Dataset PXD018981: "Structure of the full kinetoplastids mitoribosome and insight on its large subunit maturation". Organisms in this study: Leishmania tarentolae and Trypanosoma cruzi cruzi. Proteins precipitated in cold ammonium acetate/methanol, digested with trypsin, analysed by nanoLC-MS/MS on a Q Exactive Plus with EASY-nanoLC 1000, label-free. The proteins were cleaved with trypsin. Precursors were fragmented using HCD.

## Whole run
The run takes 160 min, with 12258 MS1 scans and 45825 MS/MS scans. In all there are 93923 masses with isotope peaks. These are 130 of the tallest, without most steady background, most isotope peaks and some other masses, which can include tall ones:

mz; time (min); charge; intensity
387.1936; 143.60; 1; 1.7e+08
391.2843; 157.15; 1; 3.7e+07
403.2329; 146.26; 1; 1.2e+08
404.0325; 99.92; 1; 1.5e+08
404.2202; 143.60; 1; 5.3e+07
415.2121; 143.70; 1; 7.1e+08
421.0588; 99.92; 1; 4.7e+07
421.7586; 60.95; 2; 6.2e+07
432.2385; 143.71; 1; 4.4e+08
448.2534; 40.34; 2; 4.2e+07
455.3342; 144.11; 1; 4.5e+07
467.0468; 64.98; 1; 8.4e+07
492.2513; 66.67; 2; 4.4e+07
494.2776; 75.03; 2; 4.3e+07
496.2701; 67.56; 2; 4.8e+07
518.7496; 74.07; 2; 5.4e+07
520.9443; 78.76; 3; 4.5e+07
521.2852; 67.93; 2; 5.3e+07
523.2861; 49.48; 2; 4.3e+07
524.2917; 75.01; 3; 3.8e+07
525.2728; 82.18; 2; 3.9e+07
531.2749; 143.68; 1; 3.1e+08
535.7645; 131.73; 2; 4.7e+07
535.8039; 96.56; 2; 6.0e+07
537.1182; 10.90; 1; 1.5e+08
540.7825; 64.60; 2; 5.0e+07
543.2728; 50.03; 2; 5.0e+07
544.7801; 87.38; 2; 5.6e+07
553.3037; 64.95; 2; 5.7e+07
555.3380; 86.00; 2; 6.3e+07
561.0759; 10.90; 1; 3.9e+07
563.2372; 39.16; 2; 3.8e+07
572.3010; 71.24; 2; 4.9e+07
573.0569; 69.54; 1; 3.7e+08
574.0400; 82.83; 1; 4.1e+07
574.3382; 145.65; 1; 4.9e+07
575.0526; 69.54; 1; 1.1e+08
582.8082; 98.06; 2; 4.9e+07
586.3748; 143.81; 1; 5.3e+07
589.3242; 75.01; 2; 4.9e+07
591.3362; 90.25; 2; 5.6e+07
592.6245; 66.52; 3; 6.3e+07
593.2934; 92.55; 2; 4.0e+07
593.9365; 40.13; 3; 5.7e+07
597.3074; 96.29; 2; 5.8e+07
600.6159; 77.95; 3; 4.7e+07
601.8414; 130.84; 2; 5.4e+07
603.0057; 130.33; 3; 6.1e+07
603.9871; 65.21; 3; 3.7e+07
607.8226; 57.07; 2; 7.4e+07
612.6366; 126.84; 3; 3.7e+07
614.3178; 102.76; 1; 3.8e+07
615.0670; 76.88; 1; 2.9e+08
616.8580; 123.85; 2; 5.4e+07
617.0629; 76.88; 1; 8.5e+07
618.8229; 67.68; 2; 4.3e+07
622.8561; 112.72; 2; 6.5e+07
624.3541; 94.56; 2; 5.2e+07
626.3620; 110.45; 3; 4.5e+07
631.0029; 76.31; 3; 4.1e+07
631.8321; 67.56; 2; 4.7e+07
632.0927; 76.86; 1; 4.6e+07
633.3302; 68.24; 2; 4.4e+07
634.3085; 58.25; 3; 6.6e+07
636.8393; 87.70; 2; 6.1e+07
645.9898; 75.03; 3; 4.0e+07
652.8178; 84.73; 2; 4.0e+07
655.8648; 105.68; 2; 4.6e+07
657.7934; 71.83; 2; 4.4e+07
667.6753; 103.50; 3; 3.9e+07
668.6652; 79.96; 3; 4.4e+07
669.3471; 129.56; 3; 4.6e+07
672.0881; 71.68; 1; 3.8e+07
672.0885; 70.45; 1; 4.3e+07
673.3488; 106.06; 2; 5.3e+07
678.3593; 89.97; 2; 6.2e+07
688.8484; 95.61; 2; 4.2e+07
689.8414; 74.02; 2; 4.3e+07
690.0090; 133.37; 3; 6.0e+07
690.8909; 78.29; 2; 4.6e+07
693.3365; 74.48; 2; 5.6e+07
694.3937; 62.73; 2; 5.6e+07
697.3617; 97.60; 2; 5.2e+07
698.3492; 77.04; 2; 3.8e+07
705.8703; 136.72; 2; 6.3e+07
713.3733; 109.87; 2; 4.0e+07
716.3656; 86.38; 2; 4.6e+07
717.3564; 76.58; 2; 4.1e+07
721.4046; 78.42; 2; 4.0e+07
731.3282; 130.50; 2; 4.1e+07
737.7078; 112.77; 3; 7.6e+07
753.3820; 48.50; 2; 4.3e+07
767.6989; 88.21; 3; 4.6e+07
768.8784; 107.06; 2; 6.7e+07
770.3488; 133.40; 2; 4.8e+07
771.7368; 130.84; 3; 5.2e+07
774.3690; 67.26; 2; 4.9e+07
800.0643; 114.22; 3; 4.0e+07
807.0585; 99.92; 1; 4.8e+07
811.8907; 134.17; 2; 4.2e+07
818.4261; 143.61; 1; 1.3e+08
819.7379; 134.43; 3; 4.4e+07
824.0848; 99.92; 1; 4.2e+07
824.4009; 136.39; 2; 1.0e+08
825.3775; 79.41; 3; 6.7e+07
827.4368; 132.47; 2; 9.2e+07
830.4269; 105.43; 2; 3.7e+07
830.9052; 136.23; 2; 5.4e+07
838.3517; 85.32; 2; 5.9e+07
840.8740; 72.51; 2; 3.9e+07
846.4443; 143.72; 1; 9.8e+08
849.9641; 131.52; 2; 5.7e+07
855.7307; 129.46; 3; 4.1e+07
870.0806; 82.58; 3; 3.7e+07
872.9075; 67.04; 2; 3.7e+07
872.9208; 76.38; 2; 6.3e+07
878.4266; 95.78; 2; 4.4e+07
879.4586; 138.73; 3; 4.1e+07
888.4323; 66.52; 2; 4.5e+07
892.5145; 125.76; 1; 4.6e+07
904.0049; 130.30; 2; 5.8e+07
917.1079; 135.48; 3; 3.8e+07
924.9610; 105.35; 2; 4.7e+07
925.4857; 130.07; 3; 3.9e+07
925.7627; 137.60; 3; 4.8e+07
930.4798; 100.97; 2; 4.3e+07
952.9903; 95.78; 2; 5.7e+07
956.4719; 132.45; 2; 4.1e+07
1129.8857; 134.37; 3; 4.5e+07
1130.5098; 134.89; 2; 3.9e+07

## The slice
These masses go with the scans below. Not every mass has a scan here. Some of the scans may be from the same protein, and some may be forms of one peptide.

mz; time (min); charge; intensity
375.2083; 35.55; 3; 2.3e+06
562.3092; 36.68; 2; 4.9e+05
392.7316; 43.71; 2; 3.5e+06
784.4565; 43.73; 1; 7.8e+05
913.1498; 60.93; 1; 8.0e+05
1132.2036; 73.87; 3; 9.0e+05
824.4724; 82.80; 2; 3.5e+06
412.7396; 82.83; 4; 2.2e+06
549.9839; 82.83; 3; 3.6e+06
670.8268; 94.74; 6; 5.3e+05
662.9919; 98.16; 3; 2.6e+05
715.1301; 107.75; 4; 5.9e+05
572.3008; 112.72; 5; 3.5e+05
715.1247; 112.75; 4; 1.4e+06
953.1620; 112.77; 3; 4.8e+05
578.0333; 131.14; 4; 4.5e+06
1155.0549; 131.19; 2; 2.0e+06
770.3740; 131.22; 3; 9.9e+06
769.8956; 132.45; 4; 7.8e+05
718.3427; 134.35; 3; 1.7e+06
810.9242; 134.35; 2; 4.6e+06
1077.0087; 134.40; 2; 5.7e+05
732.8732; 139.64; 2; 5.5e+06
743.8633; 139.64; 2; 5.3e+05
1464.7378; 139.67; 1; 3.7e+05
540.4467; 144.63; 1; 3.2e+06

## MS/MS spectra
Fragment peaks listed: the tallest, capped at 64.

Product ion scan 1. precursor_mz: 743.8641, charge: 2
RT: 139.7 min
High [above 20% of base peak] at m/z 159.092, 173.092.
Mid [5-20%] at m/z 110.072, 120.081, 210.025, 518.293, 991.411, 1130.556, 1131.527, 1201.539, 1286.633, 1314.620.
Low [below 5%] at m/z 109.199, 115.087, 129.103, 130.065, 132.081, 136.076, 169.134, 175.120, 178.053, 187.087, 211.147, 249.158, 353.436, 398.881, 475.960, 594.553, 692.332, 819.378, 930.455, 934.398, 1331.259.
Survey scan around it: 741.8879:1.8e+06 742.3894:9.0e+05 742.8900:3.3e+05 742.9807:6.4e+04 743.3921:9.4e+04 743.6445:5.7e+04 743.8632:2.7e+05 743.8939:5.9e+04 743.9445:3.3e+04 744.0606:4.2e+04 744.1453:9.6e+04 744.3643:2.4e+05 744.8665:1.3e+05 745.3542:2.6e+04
Fragment matches: [(173.092, "y2 +PG"), (819.378, "y8"), (934.398, "y9 +D"), (1130.556, "y11 +PV"), (991.411, "b9"), (1201.539, "b11 +PL"), (1314.620, "b12 +I"), (1286.633, "a12"), (159.092, "immonium W")]
Sequence: LGWPVDADDPLIPG and a sodium ion in place of a proton (+21.982 Da), position not fixed by the fragments
Certainty: low
Source protein: Pseudouridylate synthase RPUSD4, mitochondrial (LtaPh_0102800, A0A640K7I0), if the peptide is right

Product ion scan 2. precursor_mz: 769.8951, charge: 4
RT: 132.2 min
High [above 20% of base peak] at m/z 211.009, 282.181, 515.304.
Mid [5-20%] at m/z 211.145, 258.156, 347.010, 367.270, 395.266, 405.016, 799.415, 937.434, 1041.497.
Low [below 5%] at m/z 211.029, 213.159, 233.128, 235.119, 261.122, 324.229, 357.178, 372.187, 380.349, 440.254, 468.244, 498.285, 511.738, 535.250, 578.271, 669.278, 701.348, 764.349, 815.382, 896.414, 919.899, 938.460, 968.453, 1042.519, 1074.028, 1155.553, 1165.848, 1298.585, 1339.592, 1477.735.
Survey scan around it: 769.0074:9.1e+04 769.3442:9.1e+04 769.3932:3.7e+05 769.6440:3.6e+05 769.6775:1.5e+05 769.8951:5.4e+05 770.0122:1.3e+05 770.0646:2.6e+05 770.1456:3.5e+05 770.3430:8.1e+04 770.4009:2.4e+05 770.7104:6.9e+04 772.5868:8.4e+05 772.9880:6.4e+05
Fragment matches: [(515.304, "y4"), (258.156, "y4++"), (799.415, "y13++"), (282.181, "b3 +APL"), (395.266, "b4 +L"), (1477.735, "b15"), (367.270, "a4"), (324.229, "internal PLL"), (357.178, "internal LGDA"), (372.187, "internal GDAK")]
Sequence: APLLGDAKYGGESAFPHSLSLFWDPSRR selected as M+2
Certainty: low
Source protein: Pseudouridylate synthase RPUSD4, mitochondrial (LtaPh_0102800, A0A640K7I0), if the peptide is right

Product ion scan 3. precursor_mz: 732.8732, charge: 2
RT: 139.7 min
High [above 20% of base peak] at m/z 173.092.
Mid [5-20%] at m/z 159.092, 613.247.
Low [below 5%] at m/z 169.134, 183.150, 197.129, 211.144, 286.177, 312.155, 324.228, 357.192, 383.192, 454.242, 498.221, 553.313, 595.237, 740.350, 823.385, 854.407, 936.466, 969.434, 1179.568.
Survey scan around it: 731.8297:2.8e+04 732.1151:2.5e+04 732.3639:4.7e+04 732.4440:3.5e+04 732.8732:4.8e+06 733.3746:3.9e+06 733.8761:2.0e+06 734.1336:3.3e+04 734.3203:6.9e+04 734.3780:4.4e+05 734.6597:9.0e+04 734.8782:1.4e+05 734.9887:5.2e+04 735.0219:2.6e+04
Fragment matches: [(173.092, "y2 +PG"), (286.177, "y3 +I"), (357.192, "b3 +LGW"), (454.242, "b4 +P"), (553.313, "b5 +V"), (854.407, "b8 +DAD"), (969.434, "b9 +D"), (1179.568, "b11 +PL"), (169.134, "internal PV-CO"), (183.150, "internal PL-CO"), (197.129, "internal PV"), (211.144, "internal PL"), (312.155, "internal PVD"), (324.228, "internal PLI"), (383.192, "internal PVDA"), (498.221, "internal PVDAD"), (613.247, "internal PVDADD"), (159.092, "immonium W")]
Sequence: LGWPVDADDPLIPG
Certainty: very high
Source protein: Pseudouridylate synthase RPUSD4, mitochondrial (LtaPh_0102800, A0A640K7I0)

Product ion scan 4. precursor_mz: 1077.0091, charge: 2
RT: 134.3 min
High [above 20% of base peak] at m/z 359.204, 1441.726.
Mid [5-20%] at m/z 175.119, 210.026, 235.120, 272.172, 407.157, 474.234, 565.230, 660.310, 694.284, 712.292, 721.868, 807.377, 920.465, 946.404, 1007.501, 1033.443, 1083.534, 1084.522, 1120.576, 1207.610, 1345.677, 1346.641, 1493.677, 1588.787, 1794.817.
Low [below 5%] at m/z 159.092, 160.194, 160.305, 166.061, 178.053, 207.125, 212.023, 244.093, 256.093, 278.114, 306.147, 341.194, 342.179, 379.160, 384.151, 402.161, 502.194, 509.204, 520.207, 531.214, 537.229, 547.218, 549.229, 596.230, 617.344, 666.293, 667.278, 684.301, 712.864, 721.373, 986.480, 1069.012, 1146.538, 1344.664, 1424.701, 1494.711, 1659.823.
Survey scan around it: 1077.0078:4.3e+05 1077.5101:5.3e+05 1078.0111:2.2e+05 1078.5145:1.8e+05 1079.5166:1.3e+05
Fragment matches: [(175.119, "y1 +R"), (359.204, "y3 +PS"), (474.234, "y4 +D"), (660.310, "y5 +W"), (807.377, "y6 +F"), (920.465, "y7 +L"), (1007.501, "y8 +S"), (1120.576, "y9 +L"), (1207.610, "y10 +S"), (1344.664, "y11 +H"), (1441.726, "y12 +P"), (721.373, "y12++"), (1588.787, "y13 +F"), (1659.823, "y14 +A"), (278.114, "b3 +YGG"), (407.157, "b4 +E"), (565.230, "b6 +SA"), (712.292, "b7 +F"), (946.404, "b9 +PH"), (1033.443, "b10 +S"), (1146.538, "b11 +L"), (1346.641, "b13 +SL"), (1794.817, "b16 +FWD"), (341.194, "y3-H2O"), (342.179, "y3-NH3"), (1424.701, "y12-NH3"), (712.864, "y12-NH3++"), (986.480, "y18-H2O++"), (547.218, "b6-H2O"), (694.284, "b7-H2O"), (379.160, "a4"), (537.229, "a6"), (684.301, "a7"), (207.125, "internal PH-CO"), (235.120, "internal PH"), (244.093, "internal GGE"), (306.147, "internal SAF"), (159.092, "immonium W"), (1345.677, "y11 13C")]
Sequence: YGGESAFPHSLSLFWDPSR
Certainty: very high
Source protein: Pseudouridylate synthase RPUSD4, mitochondrial (LtaPh_0102800, A0A640K7I0)

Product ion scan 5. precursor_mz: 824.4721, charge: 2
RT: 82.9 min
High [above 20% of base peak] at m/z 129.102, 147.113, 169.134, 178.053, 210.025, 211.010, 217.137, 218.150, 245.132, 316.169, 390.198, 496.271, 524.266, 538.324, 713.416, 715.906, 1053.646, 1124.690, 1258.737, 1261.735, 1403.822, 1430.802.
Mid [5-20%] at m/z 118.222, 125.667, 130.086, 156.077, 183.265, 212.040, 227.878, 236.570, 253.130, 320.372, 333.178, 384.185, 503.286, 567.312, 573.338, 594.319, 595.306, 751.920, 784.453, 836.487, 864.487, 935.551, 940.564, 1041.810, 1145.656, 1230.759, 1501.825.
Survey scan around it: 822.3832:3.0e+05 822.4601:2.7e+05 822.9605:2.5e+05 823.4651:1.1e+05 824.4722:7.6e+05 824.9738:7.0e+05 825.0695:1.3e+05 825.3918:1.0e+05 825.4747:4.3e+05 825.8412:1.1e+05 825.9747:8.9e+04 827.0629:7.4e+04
Fragment matches: [(147.113, "y1 +K"), (218.150, "y2 +A"), (333.178, "y3 +D"), (390.198, "y4 +G"), (503.286, "y5 +L"), (713.416, "y7 +PL"), (784.453, "y8 +A"), (940.564, "y9 +R"), (1053.646, "y10 +L"), (1124.690, "y11 +A"), (1261.735, "y12 +H"), (1403.822, "y14 +AA"), (245.132, "b2 +IM"), (316.169, "b3 +A"), (524.266, "b5 +AH"), (595.306, "b6 +A"), (864.487, "b8 +LR"), (1145.656, "b11 +APL"), (573.338, "b11++"), (1258.737, "b12 +L"), (1430.802, "b14 +GD"), (715.906, "b14++"), (1501.825, "b15 +A"), (129.102, "y1-H2O"), (130.086, "y1-NH3"), (217.137, "a2"), (496.271, "a5"), (567.312, "a6"), (1230.759, "a12")]
Sequence: IMAAHALRAPLLGDAK
Certainty: very high
Source protein: Pseudouridylate synthase RPUSD4, mitochondrial (LtaPh_0102800, A0A640K7I0)

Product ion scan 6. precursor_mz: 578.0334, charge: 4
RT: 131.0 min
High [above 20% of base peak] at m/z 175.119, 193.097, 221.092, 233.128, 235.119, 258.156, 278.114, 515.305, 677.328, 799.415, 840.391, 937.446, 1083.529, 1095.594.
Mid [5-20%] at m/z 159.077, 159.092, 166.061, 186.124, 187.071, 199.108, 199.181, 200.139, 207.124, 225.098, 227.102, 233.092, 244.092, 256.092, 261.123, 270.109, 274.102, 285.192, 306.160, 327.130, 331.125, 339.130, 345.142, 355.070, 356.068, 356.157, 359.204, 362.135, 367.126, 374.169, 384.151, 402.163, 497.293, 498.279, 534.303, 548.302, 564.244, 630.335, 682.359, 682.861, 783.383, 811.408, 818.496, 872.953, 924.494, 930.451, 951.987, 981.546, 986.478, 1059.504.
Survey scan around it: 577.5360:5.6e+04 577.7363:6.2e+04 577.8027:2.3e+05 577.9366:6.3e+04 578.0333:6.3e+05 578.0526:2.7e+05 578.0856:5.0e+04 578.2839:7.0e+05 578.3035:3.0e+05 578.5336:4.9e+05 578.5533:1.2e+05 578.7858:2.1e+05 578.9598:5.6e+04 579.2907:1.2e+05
Against scan 4, this peptide measures about 156.10 Da heavier. Recurring here: that scan's b3 and y1. Shifted by that mass, divided by the ion's charge: that scan's y3 to 515.305 (y4 here), y4 to 630.335 (y5 here), y12++ to 799.415 (y13++ here).
Fragment matches: [(175.119, "y1 +R"), (515.305, "y4 +PSR"), (258.156, "y4++"), (630.335, "y5 +D"), (682.359, "y11++"), (799.415, "y13++ +PH"), (872.953, "y14++ +F"), (951.987, "y16++ +SA"), (221.092, "b2 +YG"), (278.114, "b3 +G"), (840.391, "b15++"), (497.293, "y4-H2O"), (498.279, "y4-NH3"), (193.097, "a2"), (159.077, "internal SA"), (187.071, "internal GE"), (207.124, "internal PH-CO"), (225.098, "internal HS"), (235.119, "internal PH"), (244.092, "internal GGE"), (256.092, "internal GES-H2O"), (274.102, "internal GES"), (331.125, "internal GGES"), (345.142, "internal GESA"), (159.092, "immonium W"), (682.861, "y11++ 13C")]
Sequence: YGGESAFPHSLSLFWDPSRR
Certainty: high
Source protein: Pseudouridylate synthase RPUSD4, mitochondrial (LtaPh_0102800, A0A640K7I0)

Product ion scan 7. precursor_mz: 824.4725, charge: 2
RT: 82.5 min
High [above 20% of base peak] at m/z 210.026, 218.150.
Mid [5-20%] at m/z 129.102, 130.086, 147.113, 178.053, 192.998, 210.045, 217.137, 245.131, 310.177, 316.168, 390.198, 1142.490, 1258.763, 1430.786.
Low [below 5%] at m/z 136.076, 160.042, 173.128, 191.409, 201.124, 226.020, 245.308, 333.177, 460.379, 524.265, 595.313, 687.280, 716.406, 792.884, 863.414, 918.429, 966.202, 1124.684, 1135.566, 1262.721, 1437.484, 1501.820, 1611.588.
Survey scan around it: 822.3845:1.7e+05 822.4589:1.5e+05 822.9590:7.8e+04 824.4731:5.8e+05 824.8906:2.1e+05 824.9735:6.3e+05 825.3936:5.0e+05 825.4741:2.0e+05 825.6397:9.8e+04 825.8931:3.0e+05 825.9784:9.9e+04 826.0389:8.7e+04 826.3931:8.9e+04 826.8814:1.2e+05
Same precursor as scan 5 and at about the same time. Recurring here: scan 5's b5, b14, b15, y1, y2, y3, y4 and y11.
Fragment matches: [(147.113, "y1 +K"), (218.150, "y2 +A"), (333.177, "y3 +D"), (390.198, "y4 +G"), (1124.684, "y11"), (245.131, "b2 +IM"), (316.168, "b3 +A"), (524.265, "b5 +AH"), (1430.786, "b14"), (1501.820, "b15 +A"), (129.102, "y1-H2O"), (130.086, "y1-NH3"), (201.124, "y2-NH3"), (217.137, "a2")]
Sequence: IMAAHALRAPLLGDAK
Certainty: very high
Source protein: Pseudouridylate synthase RPUSD4, mitochondrial (LtaPh_0102800, A0A640K7I0)

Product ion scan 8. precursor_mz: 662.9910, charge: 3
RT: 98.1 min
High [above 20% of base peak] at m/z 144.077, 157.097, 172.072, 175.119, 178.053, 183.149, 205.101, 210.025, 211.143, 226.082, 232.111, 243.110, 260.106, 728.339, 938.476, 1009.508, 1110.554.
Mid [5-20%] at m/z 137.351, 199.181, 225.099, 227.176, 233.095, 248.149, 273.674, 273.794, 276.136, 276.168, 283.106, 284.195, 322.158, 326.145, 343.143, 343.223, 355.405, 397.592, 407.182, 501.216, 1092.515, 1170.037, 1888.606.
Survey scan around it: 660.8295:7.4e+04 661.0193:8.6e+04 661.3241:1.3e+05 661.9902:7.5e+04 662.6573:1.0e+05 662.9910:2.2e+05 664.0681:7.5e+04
Fragment matches: [(728.339, "y6"), (938.476, "y8 +PL"), (1009.508, "y9 +A"), (1110.554, "y10 +T"), (172.072, "b2 +NG"), (243.110, "b3 +A"), (225.099, "b3-H2O"), (226.082, "b3-NH3"), (283.106, "b4-NH3"), (501.216, "b6-NH3"), (144.077, "a2"), (183.149, "internal PL-CO"), (211.143, "internal PL"), (232.111, "internal VC[Carbamidomethyl]-CO"), (260.106, "internal VC[Carbamidomethyl]"), (276.136, "internal GAF")]
Sequence: NGAGAFVC[Carbamidomethyl]VTAPLPSHMEK selected as M+1
Certainty: high
Source protein: Pseudouridylate synthase RPUSD4, mitochondrial (LtaPh_0102800, A0A640K7I0)

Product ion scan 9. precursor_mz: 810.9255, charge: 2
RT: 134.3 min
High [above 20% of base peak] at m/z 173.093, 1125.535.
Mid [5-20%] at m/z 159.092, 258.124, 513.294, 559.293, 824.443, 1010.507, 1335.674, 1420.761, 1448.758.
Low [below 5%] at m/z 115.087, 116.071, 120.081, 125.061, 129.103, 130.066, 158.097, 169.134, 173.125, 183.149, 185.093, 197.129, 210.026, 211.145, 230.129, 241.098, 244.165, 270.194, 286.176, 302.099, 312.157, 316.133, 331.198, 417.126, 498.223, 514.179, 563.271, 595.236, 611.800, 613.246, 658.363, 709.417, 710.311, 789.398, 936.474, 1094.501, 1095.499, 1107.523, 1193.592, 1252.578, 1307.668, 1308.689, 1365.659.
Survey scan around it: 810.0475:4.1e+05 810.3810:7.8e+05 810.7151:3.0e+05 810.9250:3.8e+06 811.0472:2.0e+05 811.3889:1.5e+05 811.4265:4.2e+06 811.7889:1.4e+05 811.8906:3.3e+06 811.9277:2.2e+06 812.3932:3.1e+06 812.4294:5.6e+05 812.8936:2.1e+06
Compared with scan 3, this peptide measures about 156.10 Da heavier. The peaks in common include that scan's y2 and y3. Moved by the same mass: scan 3's b3 to 513.294 (b4 here), b5 to 709.417 (b6 here), b8 to 1010.507 (b9 here), b9 to 1125.535 (b10 here), b11 to 1335.674 (b12 here).
Fragment matches: [(173.093, "y2 +PG"), (286.176, "y3 +I"), (270.194, "b2 +RL"), (513.294, "b4 +GW"), (709.417, "b6 +PV"), (824.443, "b7 +D"), (1010.507, "b9 +AD"), (1125.535, "b10 +D"), (563.271, "b10++"), (611.800, "b11++ +P"), (1335.674, "b12 +L"), (1448.758, "b13 +I"), (1107.523, "b10-H2O"), (1420.761, "a13"), (169.134, "internal PV-CO"), (183.149, "internal PL-CO"), (197.129, "internal PV"), (211.145, "internal PL"), (302.099, "internal DAD"), (312.157, "internal PVD"), (417.126, "internal DADD"), (498.223, "internal PVDAD"), (613.246, "internal PVDADD"), (159.092, "immonium W")]
Sequence: RLGWPVDADDPLIPG
Certainty: very high
Source protein: Pseudouridylate synthase RPUSD4, mitochondrial (LtaPh_0102800, A0A640K7I0)
Further peaks fit a co-eluting peptide: WALSDNFMVPMSPK, charge 2, m/z 811.89; its peaks: y2 244.165, b2 258.124, y3 331.198, y5 559.293, y6 658.363, y7 789.398, y8 936.474, y11 1252.578, y12 1365.659

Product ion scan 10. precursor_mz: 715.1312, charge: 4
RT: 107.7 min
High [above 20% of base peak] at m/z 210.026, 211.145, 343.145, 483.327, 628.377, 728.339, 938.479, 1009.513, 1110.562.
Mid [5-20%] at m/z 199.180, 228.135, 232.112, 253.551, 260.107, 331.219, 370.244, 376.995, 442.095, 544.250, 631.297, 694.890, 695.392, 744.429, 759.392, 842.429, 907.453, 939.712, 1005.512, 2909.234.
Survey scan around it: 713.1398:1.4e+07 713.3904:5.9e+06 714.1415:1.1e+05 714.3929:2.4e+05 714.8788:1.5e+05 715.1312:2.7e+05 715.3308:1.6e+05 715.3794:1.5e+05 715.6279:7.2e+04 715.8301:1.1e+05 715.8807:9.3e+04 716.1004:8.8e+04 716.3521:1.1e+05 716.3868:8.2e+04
Fragment matches: [(544.250, "y4"), (631.297, "y5 +S"), (728.339, "y6 +P"), (938.479, "y8 +PL"), (1009.513, "y9 +A"), (1110.562, "y10 +T"), (370.244, "b3 +KIQ"), (483.327, "b4 +L"), (694.890, "b13++"), (744.429, "b14++ +V"), (211.145, "internal LP"), (232.112, "internal VC[Carbamidomethyl]-CO"), (260.107, "internal VC[Carbamidomethyl]"), (695.392, "b13++ 13C")]
Sequence: KIQLPYKNGAGAFVC[Carbamidomethyl]VTAPLPSHMEK selected as M+1
Certainty: high
Source protein: Pseudouridylate synthase RPUSD4, mitochondrial (LtaPh_0102800, A0A640K7I0)

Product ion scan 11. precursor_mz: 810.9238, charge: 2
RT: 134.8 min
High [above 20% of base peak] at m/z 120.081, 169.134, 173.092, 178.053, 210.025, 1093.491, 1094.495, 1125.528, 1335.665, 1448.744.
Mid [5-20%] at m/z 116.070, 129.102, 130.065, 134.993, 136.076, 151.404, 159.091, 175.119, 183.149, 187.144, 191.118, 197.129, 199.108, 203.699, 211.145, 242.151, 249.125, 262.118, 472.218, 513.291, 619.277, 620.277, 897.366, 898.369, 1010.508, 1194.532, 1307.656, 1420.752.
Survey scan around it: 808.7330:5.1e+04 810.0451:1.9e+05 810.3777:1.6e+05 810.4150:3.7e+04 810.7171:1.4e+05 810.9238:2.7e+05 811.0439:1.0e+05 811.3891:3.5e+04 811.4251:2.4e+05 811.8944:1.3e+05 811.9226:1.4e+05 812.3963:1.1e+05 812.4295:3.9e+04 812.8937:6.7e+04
Same precursor as scan 9 and at about the same time. Shared peaks include that scan's b4, b9, b10, b12, b13 and y2.
Fragment matches: [(173.092, "y2 +PG"), (513.291, "b4"), (1010.508, "b9"), (1125.528, "b10 +D"), (1335.665, "b12 +PL"), (1448.744, "b13 +I"), (1420.752, "a13"), (159.091, "immonium W")]
Sequence: RLGWPVDADDPLIPG
Certainty: high
Source protein: Pseudouridylate synthase RPUSD4, mitochondrial (LtaPh_0102800, A0A640K7I0)
Further peaks fit a co-eluting peptide: EPKDWAFNVFTPVYDFC[Carbamidomethyl]HR, charge 3, m/z 810.05; its peaks: y1 175.119, y4 619.277, y6 897.366, y8 1093.491, y9 1194.532

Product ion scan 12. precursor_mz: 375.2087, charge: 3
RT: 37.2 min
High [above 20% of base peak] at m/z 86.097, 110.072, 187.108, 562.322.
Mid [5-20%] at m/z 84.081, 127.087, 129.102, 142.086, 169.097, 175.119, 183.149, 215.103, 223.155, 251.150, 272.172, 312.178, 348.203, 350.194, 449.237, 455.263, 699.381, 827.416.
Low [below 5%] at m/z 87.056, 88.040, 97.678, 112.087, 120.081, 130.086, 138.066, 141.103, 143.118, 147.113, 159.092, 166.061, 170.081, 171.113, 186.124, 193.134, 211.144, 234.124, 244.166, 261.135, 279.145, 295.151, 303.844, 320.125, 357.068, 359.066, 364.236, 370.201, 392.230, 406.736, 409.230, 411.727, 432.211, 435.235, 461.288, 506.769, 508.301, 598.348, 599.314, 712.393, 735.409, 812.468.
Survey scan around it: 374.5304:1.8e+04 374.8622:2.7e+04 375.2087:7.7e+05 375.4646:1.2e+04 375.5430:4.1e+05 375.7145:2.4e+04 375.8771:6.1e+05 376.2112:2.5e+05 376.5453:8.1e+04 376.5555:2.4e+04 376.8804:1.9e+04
Fragment matches: [(175.119, "y1 +R"), (312.178, "y2 +H"), (449.237, "y3 +H"), (562.322, "y4 +L"), (699.381, "y5 +H"), (350.194, "y5++"), (812.468, "y6 +L"), (406.736, "y6++"), (455.263, "y7++ +P"), (303.844, "y7+++"), (215.103, "b2 +DV"), (295.151, "y2-NH3"), (432.211, "y3-NH3"), (88.040, "a1"), (187.108, "a2"), (183.149, "internal PL-CO"), (211.144, "internal PL"), (223.155, "internal LH-CO"), (251.150, "internal LH"), (348.203, "internal PLH"), (364.236, "internal LHL"), (461.288, "internal PLHL"), (598.348, "internal PLHLH"), (735.409, "internal PLHLHH"), (86.097, "immonium L/I"), (110.072, "immonium H"), (112.087, "immonium R-NH3")]
Sequence: DVPLHLHHR
Certainty: very high
Source protein: Pseudouridylate synthase RPUSD4, mitochondrial (LtaPh_0102800, A0A640K7I0)
Further peaks fit a co-eluting peptide: IGKDGFVHPR, charge 3, m/z 375.88; its peaks: b2 171.113, y2 272.172, y3 409.230, y4 508.301, y6 712.393, y7 827.416

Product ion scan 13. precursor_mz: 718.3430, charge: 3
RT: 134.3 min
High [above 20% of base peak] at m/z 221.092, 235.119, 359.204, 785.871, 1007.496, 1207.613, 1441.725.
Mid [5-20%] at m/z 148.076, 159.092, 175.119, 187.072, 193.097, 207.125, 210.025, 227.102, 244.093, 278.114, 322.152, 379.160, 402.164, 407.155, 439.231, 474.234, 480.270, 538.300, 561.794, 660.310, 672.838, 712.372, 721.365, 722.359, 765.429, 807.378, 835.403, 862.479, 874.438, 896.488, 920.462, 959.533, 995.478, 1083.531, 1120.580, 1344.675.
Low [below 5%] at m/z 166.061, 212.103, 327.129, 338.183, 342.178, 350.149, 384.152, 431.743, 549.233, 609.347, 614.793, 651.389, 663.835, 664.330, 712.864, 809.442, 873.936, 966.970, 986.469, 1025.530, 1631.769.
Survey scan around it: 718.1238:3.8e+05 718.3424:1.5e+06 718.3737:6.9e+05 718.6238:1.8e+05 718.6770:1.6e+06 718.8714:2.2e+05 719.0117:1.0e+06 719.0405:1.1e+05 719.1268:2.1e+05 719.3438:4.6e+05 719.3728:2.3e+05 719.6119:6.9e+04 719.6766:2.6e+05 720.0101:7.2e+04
The same neutral mass as scan 4, at another charge and at about the same time. Shared peaks include that scan's y6, y7, y8, y9, y10, y11, y12 and y12++.
Fragment matches: [(175.119, "y1 +R"), (359.204, "y3 +PS"), (474.234, "y4 +D"), (660.310, "y5 +W"), (807.378, "y6 +F"), (920.462, "y7 +L"), (1007.496, "y8 +S"), (1120.580, "y9 +L"), (1207.613, "y10 +S"), (1344.675, "y11 +H"), (672.838, "y11++"), (1441.725, "y12 +P"), (721.365, "y12++"), (873.936, "y15++ +SAF"), (966.970, "y17++ +GE"), (995.478, "y18++ +G"), (221.092, "b2 +YG"), (278.114, "b3 +G"), (407.155, "b4 +E"), (342.178, "y3-NH3"), (663.835, "y11-H2O++"), (664.330, "y11-NH3++"), (986.469, "y18-H2O++"), (193.097, "a2"), (379.160, "a4"), (187.072, "internal GE"), (207.125, "internal PH-CO"), (235.119, "internal PH"), (244.093, "internal GGE"), (322.152, "internal PHS"), (159.092, "immonium W"), (874.438, "y15++ 13C")]
Sequence: YGGESAFPHSLSLFWDPSR
Certainty: very high
Source protein: Pseudouridylate synthase RPUSD4, mitochondrial (LtaPh_0102800, A0A640K7I0)
Further peaks fit a co-eluting peptide: YWEILRDHDVQDVLQPPNLVTYR, charge 4, m/z 718.12; its peaks: y2 338.183, b2 350.149, y3 439.231, y4 538.300, y6 765.429, y7 862.479, y8 959.533

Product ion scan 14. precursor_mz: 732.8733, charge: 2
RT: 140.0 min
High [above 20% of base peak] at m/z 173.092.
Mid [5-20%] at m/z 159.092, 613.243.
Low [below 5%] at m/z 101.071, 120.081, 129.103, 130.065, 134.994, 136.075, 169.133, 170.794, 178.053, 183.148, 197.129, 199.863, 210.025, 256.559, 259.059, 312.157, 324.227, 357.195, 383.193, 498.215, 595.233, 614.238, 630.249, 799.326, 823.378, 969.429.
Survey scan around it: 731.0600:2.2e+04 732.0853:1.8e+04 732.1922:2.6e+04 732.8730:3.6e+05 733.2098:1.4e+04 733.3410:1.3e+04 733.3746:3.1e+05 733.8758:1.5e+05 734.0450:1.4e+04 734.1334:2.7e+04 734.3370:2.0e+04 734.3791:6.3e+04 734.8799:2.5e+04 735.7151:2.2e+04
The same precursor as scan 3 and at about the same time. The peaks in common include that scan's b3, b9 and y2.
Fragment matches: [(173.092, "y2 +PG"), (357.195, "b3 +LGW"), (969.429, "b9"), (169.133, "internal PV-CO"), (197.129, "internal PV"), (312.157, "internal PVD"), (324.227, "internal PLI"), (383.193, "internal PVDA"), (613.243, "internal PVDADD"), (159.092, "immonium W")]
Sequence: LGWPVDADDPLIPG
Certainty: low
Source protein: Pseudouridylate synthase RPUSD4, mitochondrial (LtaPh_0102800, A0A640K7I0), if the peptide is right

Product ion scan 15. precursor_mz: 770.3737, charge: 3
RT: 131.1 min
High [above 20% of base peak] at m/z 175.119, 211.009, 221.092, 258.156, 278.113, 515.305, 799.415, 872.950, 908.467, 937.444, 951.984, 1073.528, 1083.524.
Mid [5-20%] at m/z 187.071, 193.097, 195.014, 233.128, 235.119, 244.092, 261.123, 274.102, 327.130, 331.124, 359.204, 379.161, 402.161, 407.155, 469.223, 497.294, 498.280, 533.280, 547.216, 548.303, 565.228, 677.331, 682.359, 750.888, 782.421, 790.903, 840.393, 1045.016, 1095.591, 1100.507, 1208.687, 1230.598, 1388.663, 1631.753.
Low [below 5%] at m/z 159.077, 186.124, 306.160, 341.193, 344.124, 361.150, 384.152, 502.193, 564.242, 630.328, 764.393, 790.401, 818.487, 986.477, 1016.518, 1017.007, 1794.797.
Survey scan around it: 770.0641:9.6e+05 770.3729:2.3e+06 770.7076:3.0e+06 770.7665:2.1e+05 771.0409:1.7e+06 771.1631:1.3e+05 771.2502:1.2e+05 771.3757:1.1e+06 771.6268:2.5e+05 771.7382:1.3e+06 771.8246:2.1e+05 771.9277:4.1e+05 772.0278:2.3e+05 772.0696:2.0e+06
The same neutral mass as scan 6, at another charge and at about the same time. Shared peaks include that scan's y1, y4, y4++, y5, y11++, y13++, y14++ and y16++.
Fragment matches: [(175.119, "y1 +R"), (515.305, "y4 +PSR"), (258.156, "y4++"), (630.328, "y5 +D"), (682.359, "y11++"), (750.888, "y12++ +H"), (799.415, "y13++ +P"), (872.950, "y14++ +F"), (908.467, "y15++ +A"), (951.984, "y16++ +S"), (1045.016, "y18++ +GE"), (1073.528, "y19++ +G"), (221.092, "b2 +YG"), (278.113, "b3 +G"), (407.155, "b4 +E"), (565.228, "b6 +SA"), (840.393, "b15++"), (1794.797, "b16 +D"), (497.294, "y4-H2O"), (498.280, "y4-NH3"), (790.903, "y13-NH3++"), (547.216, "b6-H2O"), (193.097, "a2"), (379.161, "a4"), (159.077, "internal SA"), (187.071, "internal GE"), (235.119, "internal PH"), (244.092, "internal GGE"), (274.102, "internal GES"), (331.124, "internal GGES"), (341.193, "internal PSR")]
Sequence: YGGESAFPHSLSLFWDPSRR
Certainty: very high
Source protein: Pseudouridylate synthase RPUSD4, mitochondrial (LtaPh_0102800, A0A640K7I0)

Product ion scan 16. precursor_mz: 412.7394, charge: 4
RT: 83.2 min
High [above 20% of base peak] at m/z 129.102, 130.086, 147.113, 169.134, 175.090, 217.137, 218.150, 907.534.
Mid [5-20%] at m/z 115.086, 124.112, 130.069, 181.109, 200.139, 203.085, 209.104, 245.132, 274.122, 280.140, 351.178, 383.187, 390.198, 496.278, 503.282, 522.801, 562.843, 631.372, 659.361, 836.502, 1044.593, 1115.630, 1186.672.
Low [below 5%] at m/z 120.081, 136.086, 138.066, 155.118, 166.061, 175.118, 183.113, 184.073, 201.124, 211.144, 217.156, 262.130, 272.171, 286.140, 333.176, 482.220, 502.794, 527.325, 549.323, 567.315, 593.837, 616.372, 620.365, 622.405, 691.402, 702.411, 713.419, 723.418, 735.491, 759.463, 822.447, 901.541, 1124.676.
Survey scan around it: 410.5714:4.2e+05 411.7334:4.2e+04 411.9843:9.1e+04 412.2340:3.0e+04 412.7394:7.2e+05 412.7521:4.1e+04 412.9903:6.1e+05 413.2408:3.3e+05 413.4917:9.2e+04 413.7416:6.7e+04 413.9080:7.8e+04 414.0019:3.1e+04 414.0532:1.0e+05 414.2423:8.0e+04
Same neutral mass as scan 5, at another charge and at about the same time. Shared peaks include that scan's b2, y1, y2, y3, y4, y5, y7 and y11.
Fragment matches: [(147.113, "y1 +K"), (218.150, "y2 +A"), (333.176, "y3 +D"), (390.198, "y4 +G"), (503.282, "y5 +L"), (616.372, "y6 +L"), (713.419, "y7 +P"), (527.325, "y10++ +LRA"), (1124.676, "y11 +A"), (562.843, "y11++"), (631.372, "y12++ +H"), (702.411, "y14++ +AA"), (245.132, "b2 +IM"), (129.102, "y1-H2O"), (130.086, "y1-NH3"), (200.139, "y2-H2O"), (201.124, "y2-NH3"), (217.137, "a2"), (274.122, "internal MAA"), (280.140, "internal AAH"), (286.140, "internal LGD"), (351.178, "internal AAHA"), (496.278, "internal PLLGD"), (567.315, "internal PLLGDA")]
Sequence: IMAAHALRAPLLGDAK
Certainty: very high
Source protein: Pseudouridylate synthase RPUSD4, mitochondrial (LtaPh_0102800, A0A640K7I0)

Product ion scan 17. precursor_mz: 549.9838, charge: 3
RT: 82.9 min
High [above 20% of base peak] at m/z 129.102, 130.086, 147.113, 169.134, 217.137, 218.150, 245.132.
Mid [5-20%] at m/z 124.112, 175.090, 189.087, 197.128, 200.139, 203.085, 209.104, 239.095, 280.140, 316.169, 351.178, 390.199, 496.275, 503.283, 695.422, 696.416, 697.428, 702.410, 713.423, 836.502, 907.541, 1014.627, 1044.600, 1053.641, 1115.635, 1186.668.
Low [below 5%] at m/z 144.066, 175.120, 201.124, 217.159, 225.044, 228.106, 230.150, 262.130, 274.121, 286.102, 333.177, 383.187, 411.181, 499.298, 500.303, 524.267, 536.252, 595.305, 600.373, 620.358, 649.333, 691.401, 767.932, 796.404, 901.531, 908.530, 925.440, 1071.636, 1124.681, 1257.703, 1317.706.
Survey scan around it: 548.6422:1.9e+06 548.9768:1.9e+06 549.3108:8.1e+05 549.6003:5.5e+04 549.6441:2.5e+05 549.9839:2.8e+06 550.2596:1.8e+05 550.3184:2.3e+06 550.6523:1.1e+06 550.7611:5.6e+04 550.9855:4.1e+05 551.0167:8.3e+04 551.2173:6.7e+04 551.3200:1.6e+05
The same neutral mass as scan 5, at another charge and at about the same time. The peaks in common include that scan's y1, y2, y3, y4, y5, y7, y10 and y11.
Fragment matches: [(147.113, "y1 +K"), (218.150, "y2 +A"), (333.177, "y3 +D"), (390.199, "y4 +G"), (503.283, "y5 +L"), (713.423, "y7 +PL"), (1053.641, "y10 +LRA"), (1124.681, "y11 +A"), (702.410, "y14++ +AAH"), (767.932, "y15++ +M"), (245.132, "b2 +IM"), (316.169, "b3 +A"), (524.267, "b5 +AH"), (595.305, "b6 +A"), (129.102, "y1-H2O"), (130.086, "y1-NH3"), (200.139, "y2-H2O"), (201.124, "y2-NH3"), (217.137, "a2"), (175.090, "internal MA-CO"), (203.085, "internal MA"), (209.104, "internal AH"), (274.121, "internal MAA"), (280.140, "internal AAH"), (351.178, "internal AAHA"), (411.181, "internal MAAH"), (496.275, "internal PLLGD")]
Sequence: IMAAHALRAPLLGDAK
Certainty: very high
Source protein: Pseudouridylate synthase RPUSD4, mitochondrial (LtaPh_0102800, A0A640K7I0)

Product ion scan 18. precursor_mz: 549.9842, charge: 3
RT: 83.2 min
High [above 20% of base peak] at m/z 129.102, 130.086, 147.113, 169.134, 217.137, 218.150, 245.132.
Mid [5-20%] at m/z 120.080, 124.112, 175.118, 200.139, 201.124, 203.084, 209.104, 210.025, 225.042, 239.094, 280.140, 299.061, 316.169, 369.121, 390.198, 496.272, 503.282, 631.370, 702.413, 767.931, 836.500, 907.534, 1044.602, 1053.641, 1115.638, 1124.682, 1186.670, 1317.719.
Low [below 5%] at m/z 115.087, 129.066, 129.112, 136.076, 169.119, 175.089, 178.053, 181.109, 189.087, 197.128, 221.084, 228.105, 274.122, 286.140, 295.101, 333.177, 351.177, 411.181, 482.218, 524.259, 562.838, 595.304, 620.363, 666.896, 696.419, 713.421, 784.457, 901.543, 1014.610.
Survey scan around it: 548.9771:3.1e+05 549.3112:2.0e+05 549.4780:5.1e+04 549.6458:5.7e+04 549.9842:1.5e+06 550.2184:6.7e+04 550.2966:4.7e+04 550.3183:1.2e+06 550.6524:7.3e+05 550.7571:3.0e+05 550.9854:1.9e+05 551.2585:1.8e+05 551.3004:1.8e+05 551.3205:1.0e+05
Same neutral mass as scan 7, at another charge. Recurring here: scan 7's b2, b3, b5, y1, y2, y3, y4 and y11.
Fragment matches: [(147.113, "y1 +K"), (218.150, "y2 +A"), (333.177, "y3 +D"), (390.198, "y4 +G"), (503.282, "y5 +L"), (713.421, "y7 +PL"), (784.457, "y8 +A"), (1053.641, "y10 +LR"), (1124.682, "y11 +A"), (562.838, "y11++"), (631.370, "y12++ +H"), (666.896, "y13++ +A"), (702.413, "y14++ +A"), (767.931, "y15++ +M"), (245.132, "b2 +IM"), (316.169, "b3 +A"), (524.259, "b5 +AH"), (595.304, "b6 +A"), (129.102, "y1-H2O"), (130.086, "y1-NH3"), (200.139, "y2-H2O"), (201.124, "y2-NH3"), (217.137, "a2"), (496.272, "a5"), (175.089, "internal MA-CO"), (181.109, "internal AH-CO"), (203.084, "internal MA"), (209.104, "internal AH"), (274.122, "internal MAA"), (280.140, "internal AAH"), (286.140, "internal LGD"), (351.177, "internal AAHA"), (411.181, "internal MAAH"), (129.112, "immonium R")]
Sequence: IMAAHALRAPLLGDAK
Certainty: very high
Source protein: Pseudouridylate synthase RPUSD4, mitochondrial (LtaPh_0102800, A0A640K7I0)

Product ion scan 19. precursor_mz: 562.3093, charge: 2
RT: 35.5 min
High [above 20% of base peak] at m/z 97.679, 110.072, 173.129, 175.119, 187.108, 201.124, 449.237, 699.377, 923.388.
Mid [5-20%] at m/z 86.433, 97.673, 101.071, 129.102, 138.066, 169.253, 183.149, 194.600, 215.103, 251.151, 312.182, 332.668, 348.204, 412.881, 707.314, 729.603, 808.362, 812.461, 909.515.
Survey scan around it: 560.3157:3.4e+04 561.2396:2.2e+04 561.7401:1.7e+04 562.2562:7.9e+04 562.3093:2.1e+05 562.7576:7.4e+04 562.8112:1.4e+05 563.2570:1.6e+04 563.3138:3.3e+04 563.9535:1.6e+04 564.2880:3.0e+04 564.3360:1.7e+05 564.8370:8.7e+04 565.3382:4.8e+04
Same neutral mass as scan 12, in a different charge state, but 2 min earlier. The peaks in common include scan 12's b2, y1, y2, y3, y5 and y6.
Fragment matches: [(175.119, "y1 +R"), (312.182, "y2 +H"), (449.237, "y3 +H"), (699.377, "y5 +HL"), (812.461, "y6 +L"), (909.515, "y7 +P"), (215.103, "b2 +DV"), (187.108, "a2"), (251.151, "internal LH"), (348.204, "internal PLH"), (110.072, "immonium H")]
Sequence: DVPLHLHHR
Certainty: very high
Source protein: Pseudouridylate synthase RPUSD4, mitochondrial (LtaPh_0102800, A0A640K7I0)

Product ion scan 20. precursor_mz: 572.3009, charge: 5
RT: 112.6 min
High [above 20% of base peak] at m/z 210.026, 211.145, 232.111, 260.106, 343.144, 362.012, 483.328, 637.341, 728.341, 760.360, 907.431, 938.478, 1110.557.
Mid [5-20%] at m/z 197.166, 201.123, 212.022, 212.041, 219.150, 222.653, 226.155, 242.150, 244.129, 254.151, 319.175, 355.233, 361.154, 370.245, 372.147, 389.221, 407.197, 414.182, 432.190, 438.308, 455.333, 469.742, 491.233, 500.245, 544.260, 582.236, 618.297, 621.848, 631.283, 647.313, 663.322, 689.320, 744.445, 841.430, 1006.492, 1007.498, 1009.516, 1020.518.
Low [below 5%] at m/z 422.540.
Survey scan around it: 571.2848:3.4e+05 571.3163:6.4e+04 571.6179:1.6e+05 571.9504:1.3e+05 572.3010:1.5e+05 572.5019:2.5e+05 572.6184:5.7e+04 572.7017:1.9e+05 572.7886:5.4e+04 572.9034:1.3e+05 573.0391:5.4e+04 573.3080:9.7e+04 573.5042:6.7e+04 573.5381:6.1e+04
Fragment matches: [(407.197, "y3 +MEK"), (544.260, "y4 +H"), (631.283, "y5 +S"), (728.341, "y6 +P"), (841.430, "y7 +L"), (938.478, "y8 +P"), (469.742, "y8++"), (1009.516, "y9 +A"), (1110.557, "y10 +T"), (370.245, "b3 +KIQ"), (483.328, "b4 +L"), (621.848, "b12++"), (455.333, "a4"), (343.144, "internal C[Carbamidomethyl]VT-H2O"), (355.233, "internal IQL"), (361.154, "internal C[Carbamidomethyl]VT"), (389.221, "internal PYK"), (432.190, "internal C[Carbamidomethyl]VTA"), (582.236, "internal PSHME")]
Sequence: KIQLPYKN[Deamidated]GAGAFVC[Carbamidomethyl]VTAPLPSHMEK
Certainty: high
Source protein: Pseudouridylate synthase RPUSD4, mitochondrial (LtaPh_0102800, A0A640K7I0)

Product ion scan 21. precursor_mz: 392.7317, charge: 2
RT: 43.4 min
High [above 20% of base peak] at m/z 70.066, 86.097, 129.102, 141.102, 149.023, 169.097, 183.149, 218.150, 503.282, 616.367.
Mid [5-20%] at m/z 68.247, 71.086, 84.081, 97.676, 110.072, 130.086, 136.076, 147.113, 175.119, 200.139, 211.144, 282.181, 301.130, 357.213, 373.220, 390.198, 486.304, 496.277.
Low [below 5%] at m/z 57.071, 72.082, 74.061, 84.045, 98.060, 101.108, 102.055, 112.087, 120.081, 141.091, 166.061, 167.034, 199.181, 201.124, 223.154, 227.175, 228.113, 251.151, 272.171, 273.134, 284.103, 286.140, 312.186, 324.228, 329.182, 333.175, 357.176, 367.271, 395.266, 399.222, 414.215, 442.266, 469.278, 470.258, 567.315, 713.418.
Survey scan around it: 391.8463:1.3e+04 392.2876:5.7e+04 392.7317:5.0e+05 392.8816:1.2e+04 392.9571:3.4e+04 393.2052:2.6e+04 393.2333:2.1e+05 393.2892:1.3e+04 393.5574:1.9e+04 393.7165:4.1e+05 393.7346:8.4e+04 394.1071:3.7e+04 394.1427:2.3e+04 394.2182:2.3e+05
Relative to scan 16, the neutral mass is about 863.48 Da lighter. Recurring here: scan 16's y1, y2, y3, y4, y5, y6 and y7.
Fragment matches: [(147.113, "y1 +K"), (218.150, "y2 +A"), (333.175, "y3 +D"), (390.198, "y4 +G"), (503.282, "y5 +L"), (616.367, "y6 +L"), (713.418, "y7 +P"), (357.213, "y7++"), (169.097, "b2 +AP"), (282.181, "b3 +L"), (395.266, "b4 +L"), (567.315, "b6 +GD"), (129.102, "y1-H2O"), (130.086, "y1-NH3"), (200.139, "y2-H2O"), (201.124, "y2-NH3"), (141.102, "a2"), (367.271, "a4"), (183.149, "internal PL-CO"), (199.181, "internal LL-CO"), (211.144, "internal PL"), (227.175, "internal LL"), (286.140, "internal LGD"), (324.228, "internal PLL"), (357.176, "internal LGDA"), (399.222, "internal LLGD"), (496.277, "internal PLLGD"), (70.066, "immonium P"), (84.081, "immonium K-NH3"), (86.097, "immonium L/I"), (101.108, "immonium K")]
Sequence: APLLGDAK
Certainty: very high
Source protein: Pseudouridylate synthase RPUSD4, mitochondrial (LtaPh_0102800, A0A640K7I0)

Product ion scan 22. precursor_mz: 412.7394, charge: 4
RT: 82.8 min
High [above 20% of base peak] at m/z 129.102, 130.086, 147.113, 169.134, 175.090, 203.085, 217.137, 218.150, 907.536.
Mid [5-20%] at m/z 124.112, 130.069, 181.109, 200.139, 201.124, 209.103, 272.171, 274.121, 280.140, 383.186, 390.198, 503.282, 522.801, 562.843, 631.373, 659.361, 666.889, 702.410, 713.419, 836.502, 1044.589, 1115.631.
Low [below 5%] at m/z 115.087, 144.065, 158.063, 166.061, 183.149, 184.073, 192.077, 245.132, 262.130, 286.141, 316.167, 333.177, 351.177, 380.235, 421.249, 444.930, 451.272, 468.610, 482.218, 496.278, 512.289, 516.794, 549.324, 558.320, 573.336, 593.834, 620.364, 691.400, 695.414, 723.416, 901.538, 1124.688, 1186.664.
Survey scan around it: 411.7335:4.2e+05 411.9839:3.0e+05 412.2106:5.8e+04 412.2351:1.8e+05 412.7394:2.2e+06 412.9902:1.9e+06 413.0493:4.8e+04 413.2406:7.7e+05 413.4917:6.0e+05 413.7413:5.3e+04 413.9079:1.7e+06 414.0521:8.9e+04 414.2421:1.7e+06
The same precursor as scan 16 and at about the same time. The peaks in common include scan 16's y3, y4, y5, y7, y11, y11++, y12++ and y14++.
Fragment matches: [(147.113, "y1 +K"), (218.150, "y2 +A"), (333.177, "y3 +D"), (390.198, "y4 +G"), (503.282, "y5 +L"), (713.419, "y7 +PL"), (1124.688, "y11"), (562.843, "y11++"), (631.373, "y12++ +H"), (421.249, "y12+++"), (666.889, "y13++ +A"), (444.930, "y13+++"), (702.410, "y14++ +A"), (468.610, "y14+++"), (512.289, "y15+++ +M"), (245.132, "b2 +IM"), (316.167, "b3 +A"), (516.794, "b10++"), (573.336, "b11++ +L"), (129.102, "y1-H2O"), (130.086, "y1-NH3"), (200.139, "y2-H2O"), (201.124, "y2-NH3"), (695.414, "y7-H2O"), (217.137, "a2"), (175.090, "internal MA-CO"), (181.109, "internal AH-CO"), (203.085, "internal MA"), (209.103, "internal AH"), (274.121, "internal MAA"), (280.140, "internal AAH"), (286.141, "internal LGD"), (351.177, "internal AAHA"), (496.278, "internal PLLGD")]
Sequence: IMAAHALRAPLLGDAK
Certainty: very high
Source protein: Pseudouridylate synthase RPUSD4, mitochondrial (LtaPh_0102800, A0A640K7I0)

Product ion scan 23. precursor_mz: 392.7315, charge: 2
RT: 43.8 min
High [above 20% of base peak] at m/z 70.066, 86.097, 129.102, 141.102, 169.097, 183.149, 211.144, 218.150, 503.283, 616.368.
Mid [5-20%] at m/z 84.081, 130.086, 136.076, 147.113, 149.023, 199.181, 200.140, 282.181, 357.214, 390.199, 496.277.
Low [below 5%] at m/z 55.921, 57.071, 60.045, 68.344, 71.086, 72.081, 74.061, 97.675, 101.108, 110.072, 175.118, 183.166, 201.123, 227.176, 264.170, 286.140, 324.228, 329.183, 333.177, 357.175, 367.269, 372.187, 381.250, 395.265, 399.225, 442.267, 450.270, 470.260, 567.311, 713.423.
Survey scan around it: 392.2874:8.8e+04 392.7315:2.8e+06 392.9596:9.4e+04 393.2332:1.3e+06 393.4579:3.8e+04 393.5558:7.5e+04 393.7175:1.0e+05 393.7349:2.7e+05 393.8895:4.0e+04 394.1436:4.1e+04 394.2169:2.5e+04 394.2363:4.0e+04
Same precursor as scan 21 and at about the same time. The peaks in common include scan 21's y1, y2, y3, y4, y5, y6, y7 and y7++.
Fragment matches: [(147.113, "y1 +K"), (218.150, "y2 +A"), (333.177, "y3 +D"), (390.199, "y4 +G"), (503.283, "y5 +L"), (616.368, "y6 +L"), (713.423, "y7 +P"), (357.214, "y7++"), (169.097, "b2 +AP"), (282.181, "b3 +L"), (395.265, "b4 +L"), (567.311, "b6 +GD"), (129.102, "y1-H2O"), (130.086, "y1-NH3"), (200.140, "y2-H2O"), (201.123, "y2-NH3"), (372.187, "y4-H2O"), (264.170, "b3-H2O"), (141.102, "a2"), (367.269, "a4"), (183.149, "internal PL-CO"), (199.181, "internal LL-CO"), (211.144, "internal PL"), (227.176, "internal LL"), (286.140, "internal LGD"), (324.228, "internal PLL"), (357.175, "internal LGDA"), (381.250, "internal PLLG"), (399.225, "internal LLGD"), (496.277, "internal PLLGD"), (70.066, "immonium P"), (84.081, "immonium K-NH3"), (86.097, "immonium L/I"), (101.108, "immonium K")]
Sequence: APLLGDAK
Certainty: very high
Source protein: Pseudouridylate synthase RPUSD4, mitochondrial (LtaPh_0102800, A0A640K7I0)

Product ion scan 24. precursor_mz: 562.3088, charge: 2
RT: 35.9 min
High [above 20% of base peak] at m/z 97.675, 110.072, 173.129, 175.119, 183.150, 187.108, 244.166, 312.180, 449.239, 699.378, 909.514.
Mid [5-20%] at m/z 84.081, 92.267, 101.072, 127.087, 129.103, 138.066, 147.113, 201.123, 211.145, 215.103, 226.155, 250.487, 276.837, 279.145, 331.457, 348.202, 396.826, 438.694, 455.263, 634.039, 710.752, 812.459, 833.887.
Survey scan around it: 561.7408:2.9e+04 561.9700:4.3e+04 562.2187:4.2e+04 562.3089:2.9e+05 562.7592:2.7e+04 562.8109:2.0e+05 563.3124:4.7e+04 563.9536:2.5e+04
The same precursor as scan 19 and at about the same time. Recurring here: scan 19's b2, y1, y2, y3, y5, y6 and y7.
Fragment matches: [(175.119, "y1 +R"), (312.180, "y2 +H"), (449.239, "y3 +H"), (699.378, "y5 +HL"), (812.459, "y6 +L"), (909.514, "y7 +P"), (455.263, "y7++"), (215.103, "b2 +DV"), (187.108, "a2"), (183.150, "internal PL-CO"), (211.145, "internal PL"), (348.202, "internal PLH"), (110.072, "immonium H")]
Sequence: DVPLHLHHR
Certainty: very high
Source protein: Pseudouridylate synthase RPUSD4, mitochondrial (LtaPh_0102800, A0A640K7I0)

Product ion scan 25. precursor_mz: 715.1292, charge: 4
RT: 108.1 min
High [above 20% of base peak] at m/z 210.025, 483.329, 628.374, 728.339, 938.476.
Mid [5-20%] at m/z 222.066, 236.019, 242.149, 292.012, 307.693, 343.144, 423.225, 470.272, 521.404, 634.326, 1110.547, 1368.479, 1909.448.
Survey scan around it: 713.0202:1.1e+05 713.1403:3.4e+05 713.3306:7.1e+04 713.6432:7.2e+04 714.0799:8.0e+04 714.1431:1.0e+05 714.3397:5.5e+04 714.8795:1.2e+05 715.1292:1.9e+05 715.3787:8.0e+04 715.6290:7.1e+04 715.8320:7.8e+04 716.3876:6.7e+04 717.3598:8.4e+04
Fragment matches: [(728.339, "y6"), (938.476, "y8 +PL"), (1110.547, "y10 +TA"), (483.329, "b4")]
Sequence: KIQLPYKNGAGAFVC[Carbamidomethyl]VTAPLPSHMEK selected as M+1
Certainty: low
Source protein: Pseudouridylate synthase RPUSD4, mitochondrial (LtaPh_0102800, A0A640K7I0), if the peptide is right

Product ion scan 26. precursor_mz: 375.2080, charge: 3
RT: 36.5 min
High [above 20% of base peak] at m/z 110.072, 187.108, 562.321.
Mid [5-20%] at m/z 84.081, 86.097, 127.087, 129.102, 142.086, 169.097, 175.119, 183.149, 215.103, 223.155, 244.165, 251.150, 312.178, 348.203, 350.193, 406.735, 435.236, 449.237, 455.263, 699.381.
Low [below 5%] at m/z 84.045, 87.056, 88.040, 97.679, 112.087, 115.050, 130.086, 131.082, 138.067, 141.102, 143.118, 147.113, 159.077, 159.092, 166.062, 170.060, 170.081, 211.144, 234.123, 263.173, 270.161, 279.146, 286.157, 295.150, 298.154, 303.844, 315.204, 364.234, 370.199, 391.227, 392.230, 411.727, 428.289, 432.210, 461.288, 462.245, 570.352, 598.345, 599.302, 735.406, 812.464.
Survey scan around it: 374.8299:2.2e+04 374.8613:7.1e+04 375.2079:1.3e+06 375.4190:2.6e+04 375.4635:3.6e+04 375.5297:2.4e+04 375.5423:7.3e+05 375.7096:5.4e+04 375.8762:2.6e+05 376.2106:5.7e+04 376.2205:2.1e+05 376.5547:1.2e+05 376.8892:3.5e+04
Same neutral mass as scan 24, at another charge. Recurring here: that scan's b2, y1, y2, y3, y5, y6 and y7++.
Fragment matches: [(175.119, "y1 +R"), (312.178, "y2 +H"), (449.237, "y3 +H"), (562.321, "y4 +L"), (699.381, "y5 +H"), (350.193, "y5++"), (812.464, "y6 +L"), (406.735, "y6++"), (455.263, "y7++ +P"), (303.844, "y7+++"), (215.103, "b2 +DV"), (295.150, "y2-NH3"), (432.210, "y3-NH3"), (88.040, "a1"), (187.108, "a2"), (183.149, "internal PL-CO"), (211.144, "internal PL"), (223.155, "internal LH-CO"), (251.150, "internal LH"), (348.203, "internal PLH"), (364.234, "internal LHL"), (461.288, "internal PLHL"), (598.345, "internal PLHLH"), (735.406, "internal PLHLHH"), (86.097, "immonium L/I"), (110.072, "immonium H"), (112.087, "immonium R-NH3")]
Sequence: DVPLHLHHR
Certainty: very high
Source protein: Pseudouridylate synthase RPUSD4, mitochondrial (LtaPh_0102800, A0A640K7I0)

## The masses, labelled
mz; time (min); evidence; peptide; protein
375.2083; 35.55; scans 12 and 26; DVPLHLHHR; Pseudouridylate synthase RPUSD4, mitochondrial (A0A640K7I0)
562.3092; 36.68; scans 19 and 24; DVPLHLHHR; Pseudouridylate synthase RPUSD4, mitochondrial (A0A640K7I0)
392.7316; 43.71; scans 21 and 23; APLLGDAK; Pseudouridylate synthase RPUSD4, mitochondrial (A0A640K7I0)
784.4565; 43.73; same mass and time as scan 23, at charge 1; APLLGDAK; Pseudouridylate synthase RPUSD4, mitochondrial (A0A640K7I0)
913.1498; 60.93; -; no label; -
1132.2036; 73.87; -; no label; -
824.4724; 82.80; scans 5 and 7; IMAAHALRAPLLGDAK; Pseudouridylate synthase RPUSD4, mitochondrial (A0A640K7I0)
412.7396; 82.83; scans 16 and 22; IMAAHALRAPLLGDAK; Pseudouridylate synthase RPUSD4, mitochondrial (A0A640K7I0)
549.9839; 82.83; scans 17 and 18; IMAAHALRAPLLGDAK; Pseudouridylate synthase RPUSD4, mitochondrial (A0A640K7I0)
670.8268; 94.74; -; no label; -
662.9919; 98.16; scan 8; NGAGAFVC[Carbamidomethyl]VTAPLPSHMEK selected as M+1; Pseudouridylate synthase RPUSD4, mitochondrial (A0A640K7I0)
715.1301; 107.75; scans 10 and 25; KIQLPYKNGAGAFVC[Carbamidomethyl]VTAPLPSHMEK selected as M+1; Pseudouridylate synthase RPUSD4, mitochondrial (A0A640K7I0)
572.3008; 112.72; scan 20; KIQLPYKN[Deamidated]GAGAFVC[Carbamidomethyl]VTAPLPSHMEK; Pseudouridylate synthase RPUSD4, mitochondrial (A0A640K7I0)
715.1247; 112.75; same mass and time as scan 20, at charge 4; KIQLPYKN[Deamidated]GAGAFVC[Carbamidomethyl]VTAPLPSHMEK; Pseudouridylate synthase RPUSD4, mitochondrial (A0A640K7I0)
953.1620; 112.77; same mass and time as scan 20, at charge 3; KIQLPYKN[Deamidated]GAGAFVC[Carbamidomethyl]VTAPLPSHMEK; Pseudouridylate synthase RPUSD4, mitochondrial (A0A640K7I0)
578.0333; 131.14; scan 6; YGGESAFPHSLSLFWDPSRR; Pseudouridylate synthase RPUSD4, mitochondrial (A0A640K7I0)
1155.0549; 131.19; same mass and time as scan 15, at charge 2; YGGESAFPHSLSLFWDPSRR; Pseudouridylate synthase RPUSD4, mitochondrial (A0A640K7I0)
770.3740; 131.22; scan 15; YGGESAFPHSLSLFWDPSRR; Pseudouridylate synthase RPUSD4, mitochondrial (A0A640K7I0)
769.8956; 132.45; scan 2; APLLGDAKYGGESAFPHSLSLFWDPSRR selected as M+2 (uncertain); Pseudouridylate synthase RPUSD4, mitochondrial (A0A640K7I0), if the peptide is right
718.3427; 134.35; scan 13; YGGESAFPHSLSLFWDPSR; Pseudouridylate synthase RPUSD4, mitochondrial (A0A640K7I0)
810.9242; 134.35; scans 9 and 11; RLGWPVDADDPLIPG; Pseudouridylate synthase RPUSD4, mitochondrial (A0A640K7I0)
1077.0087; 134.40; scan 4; YGGESAFPHSLSLFWDPSR; Pseudouridylate synthase RPUSD4, mitochondrial (A0A640K7I0)
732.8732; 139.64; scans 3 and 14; LGWPVDADDPLIPG; Pseudouridylate synthase RPUSD4, mitochondrial (A0A640K7I0)
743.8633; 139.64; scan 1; LGWPVDADDPLIPG with a sodium ion in place of a proton (+21.982 Da); the site is not settled (only a guess); Pseudouridylate synthase RPUSD4, mitochondrial (A0A640K7I0), if the peptide is right
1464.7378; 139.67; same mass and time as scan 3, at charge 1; LGWPVDADDPLIPG; Pseudouridylate synthase RPUSD4, mitochondrial (A0A640K7I0)
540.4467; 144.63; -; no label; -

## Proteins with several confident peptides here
- Scans 3, 4, 5, 6, 7, 8, 9, 10, 11, 12, 13, 15, 16, 17, 18, 19, 20, 21, 22, 23, 24 and 26: 9 peptides of Pseudouridylate synthase RPUSD4, mitochondrial (LtaPh_0102800, A0A640K7I0). These scans cover residues 324-394 and 398-412 of its 412 residues. Scans 1, 2, 14 and 25 may belong here too.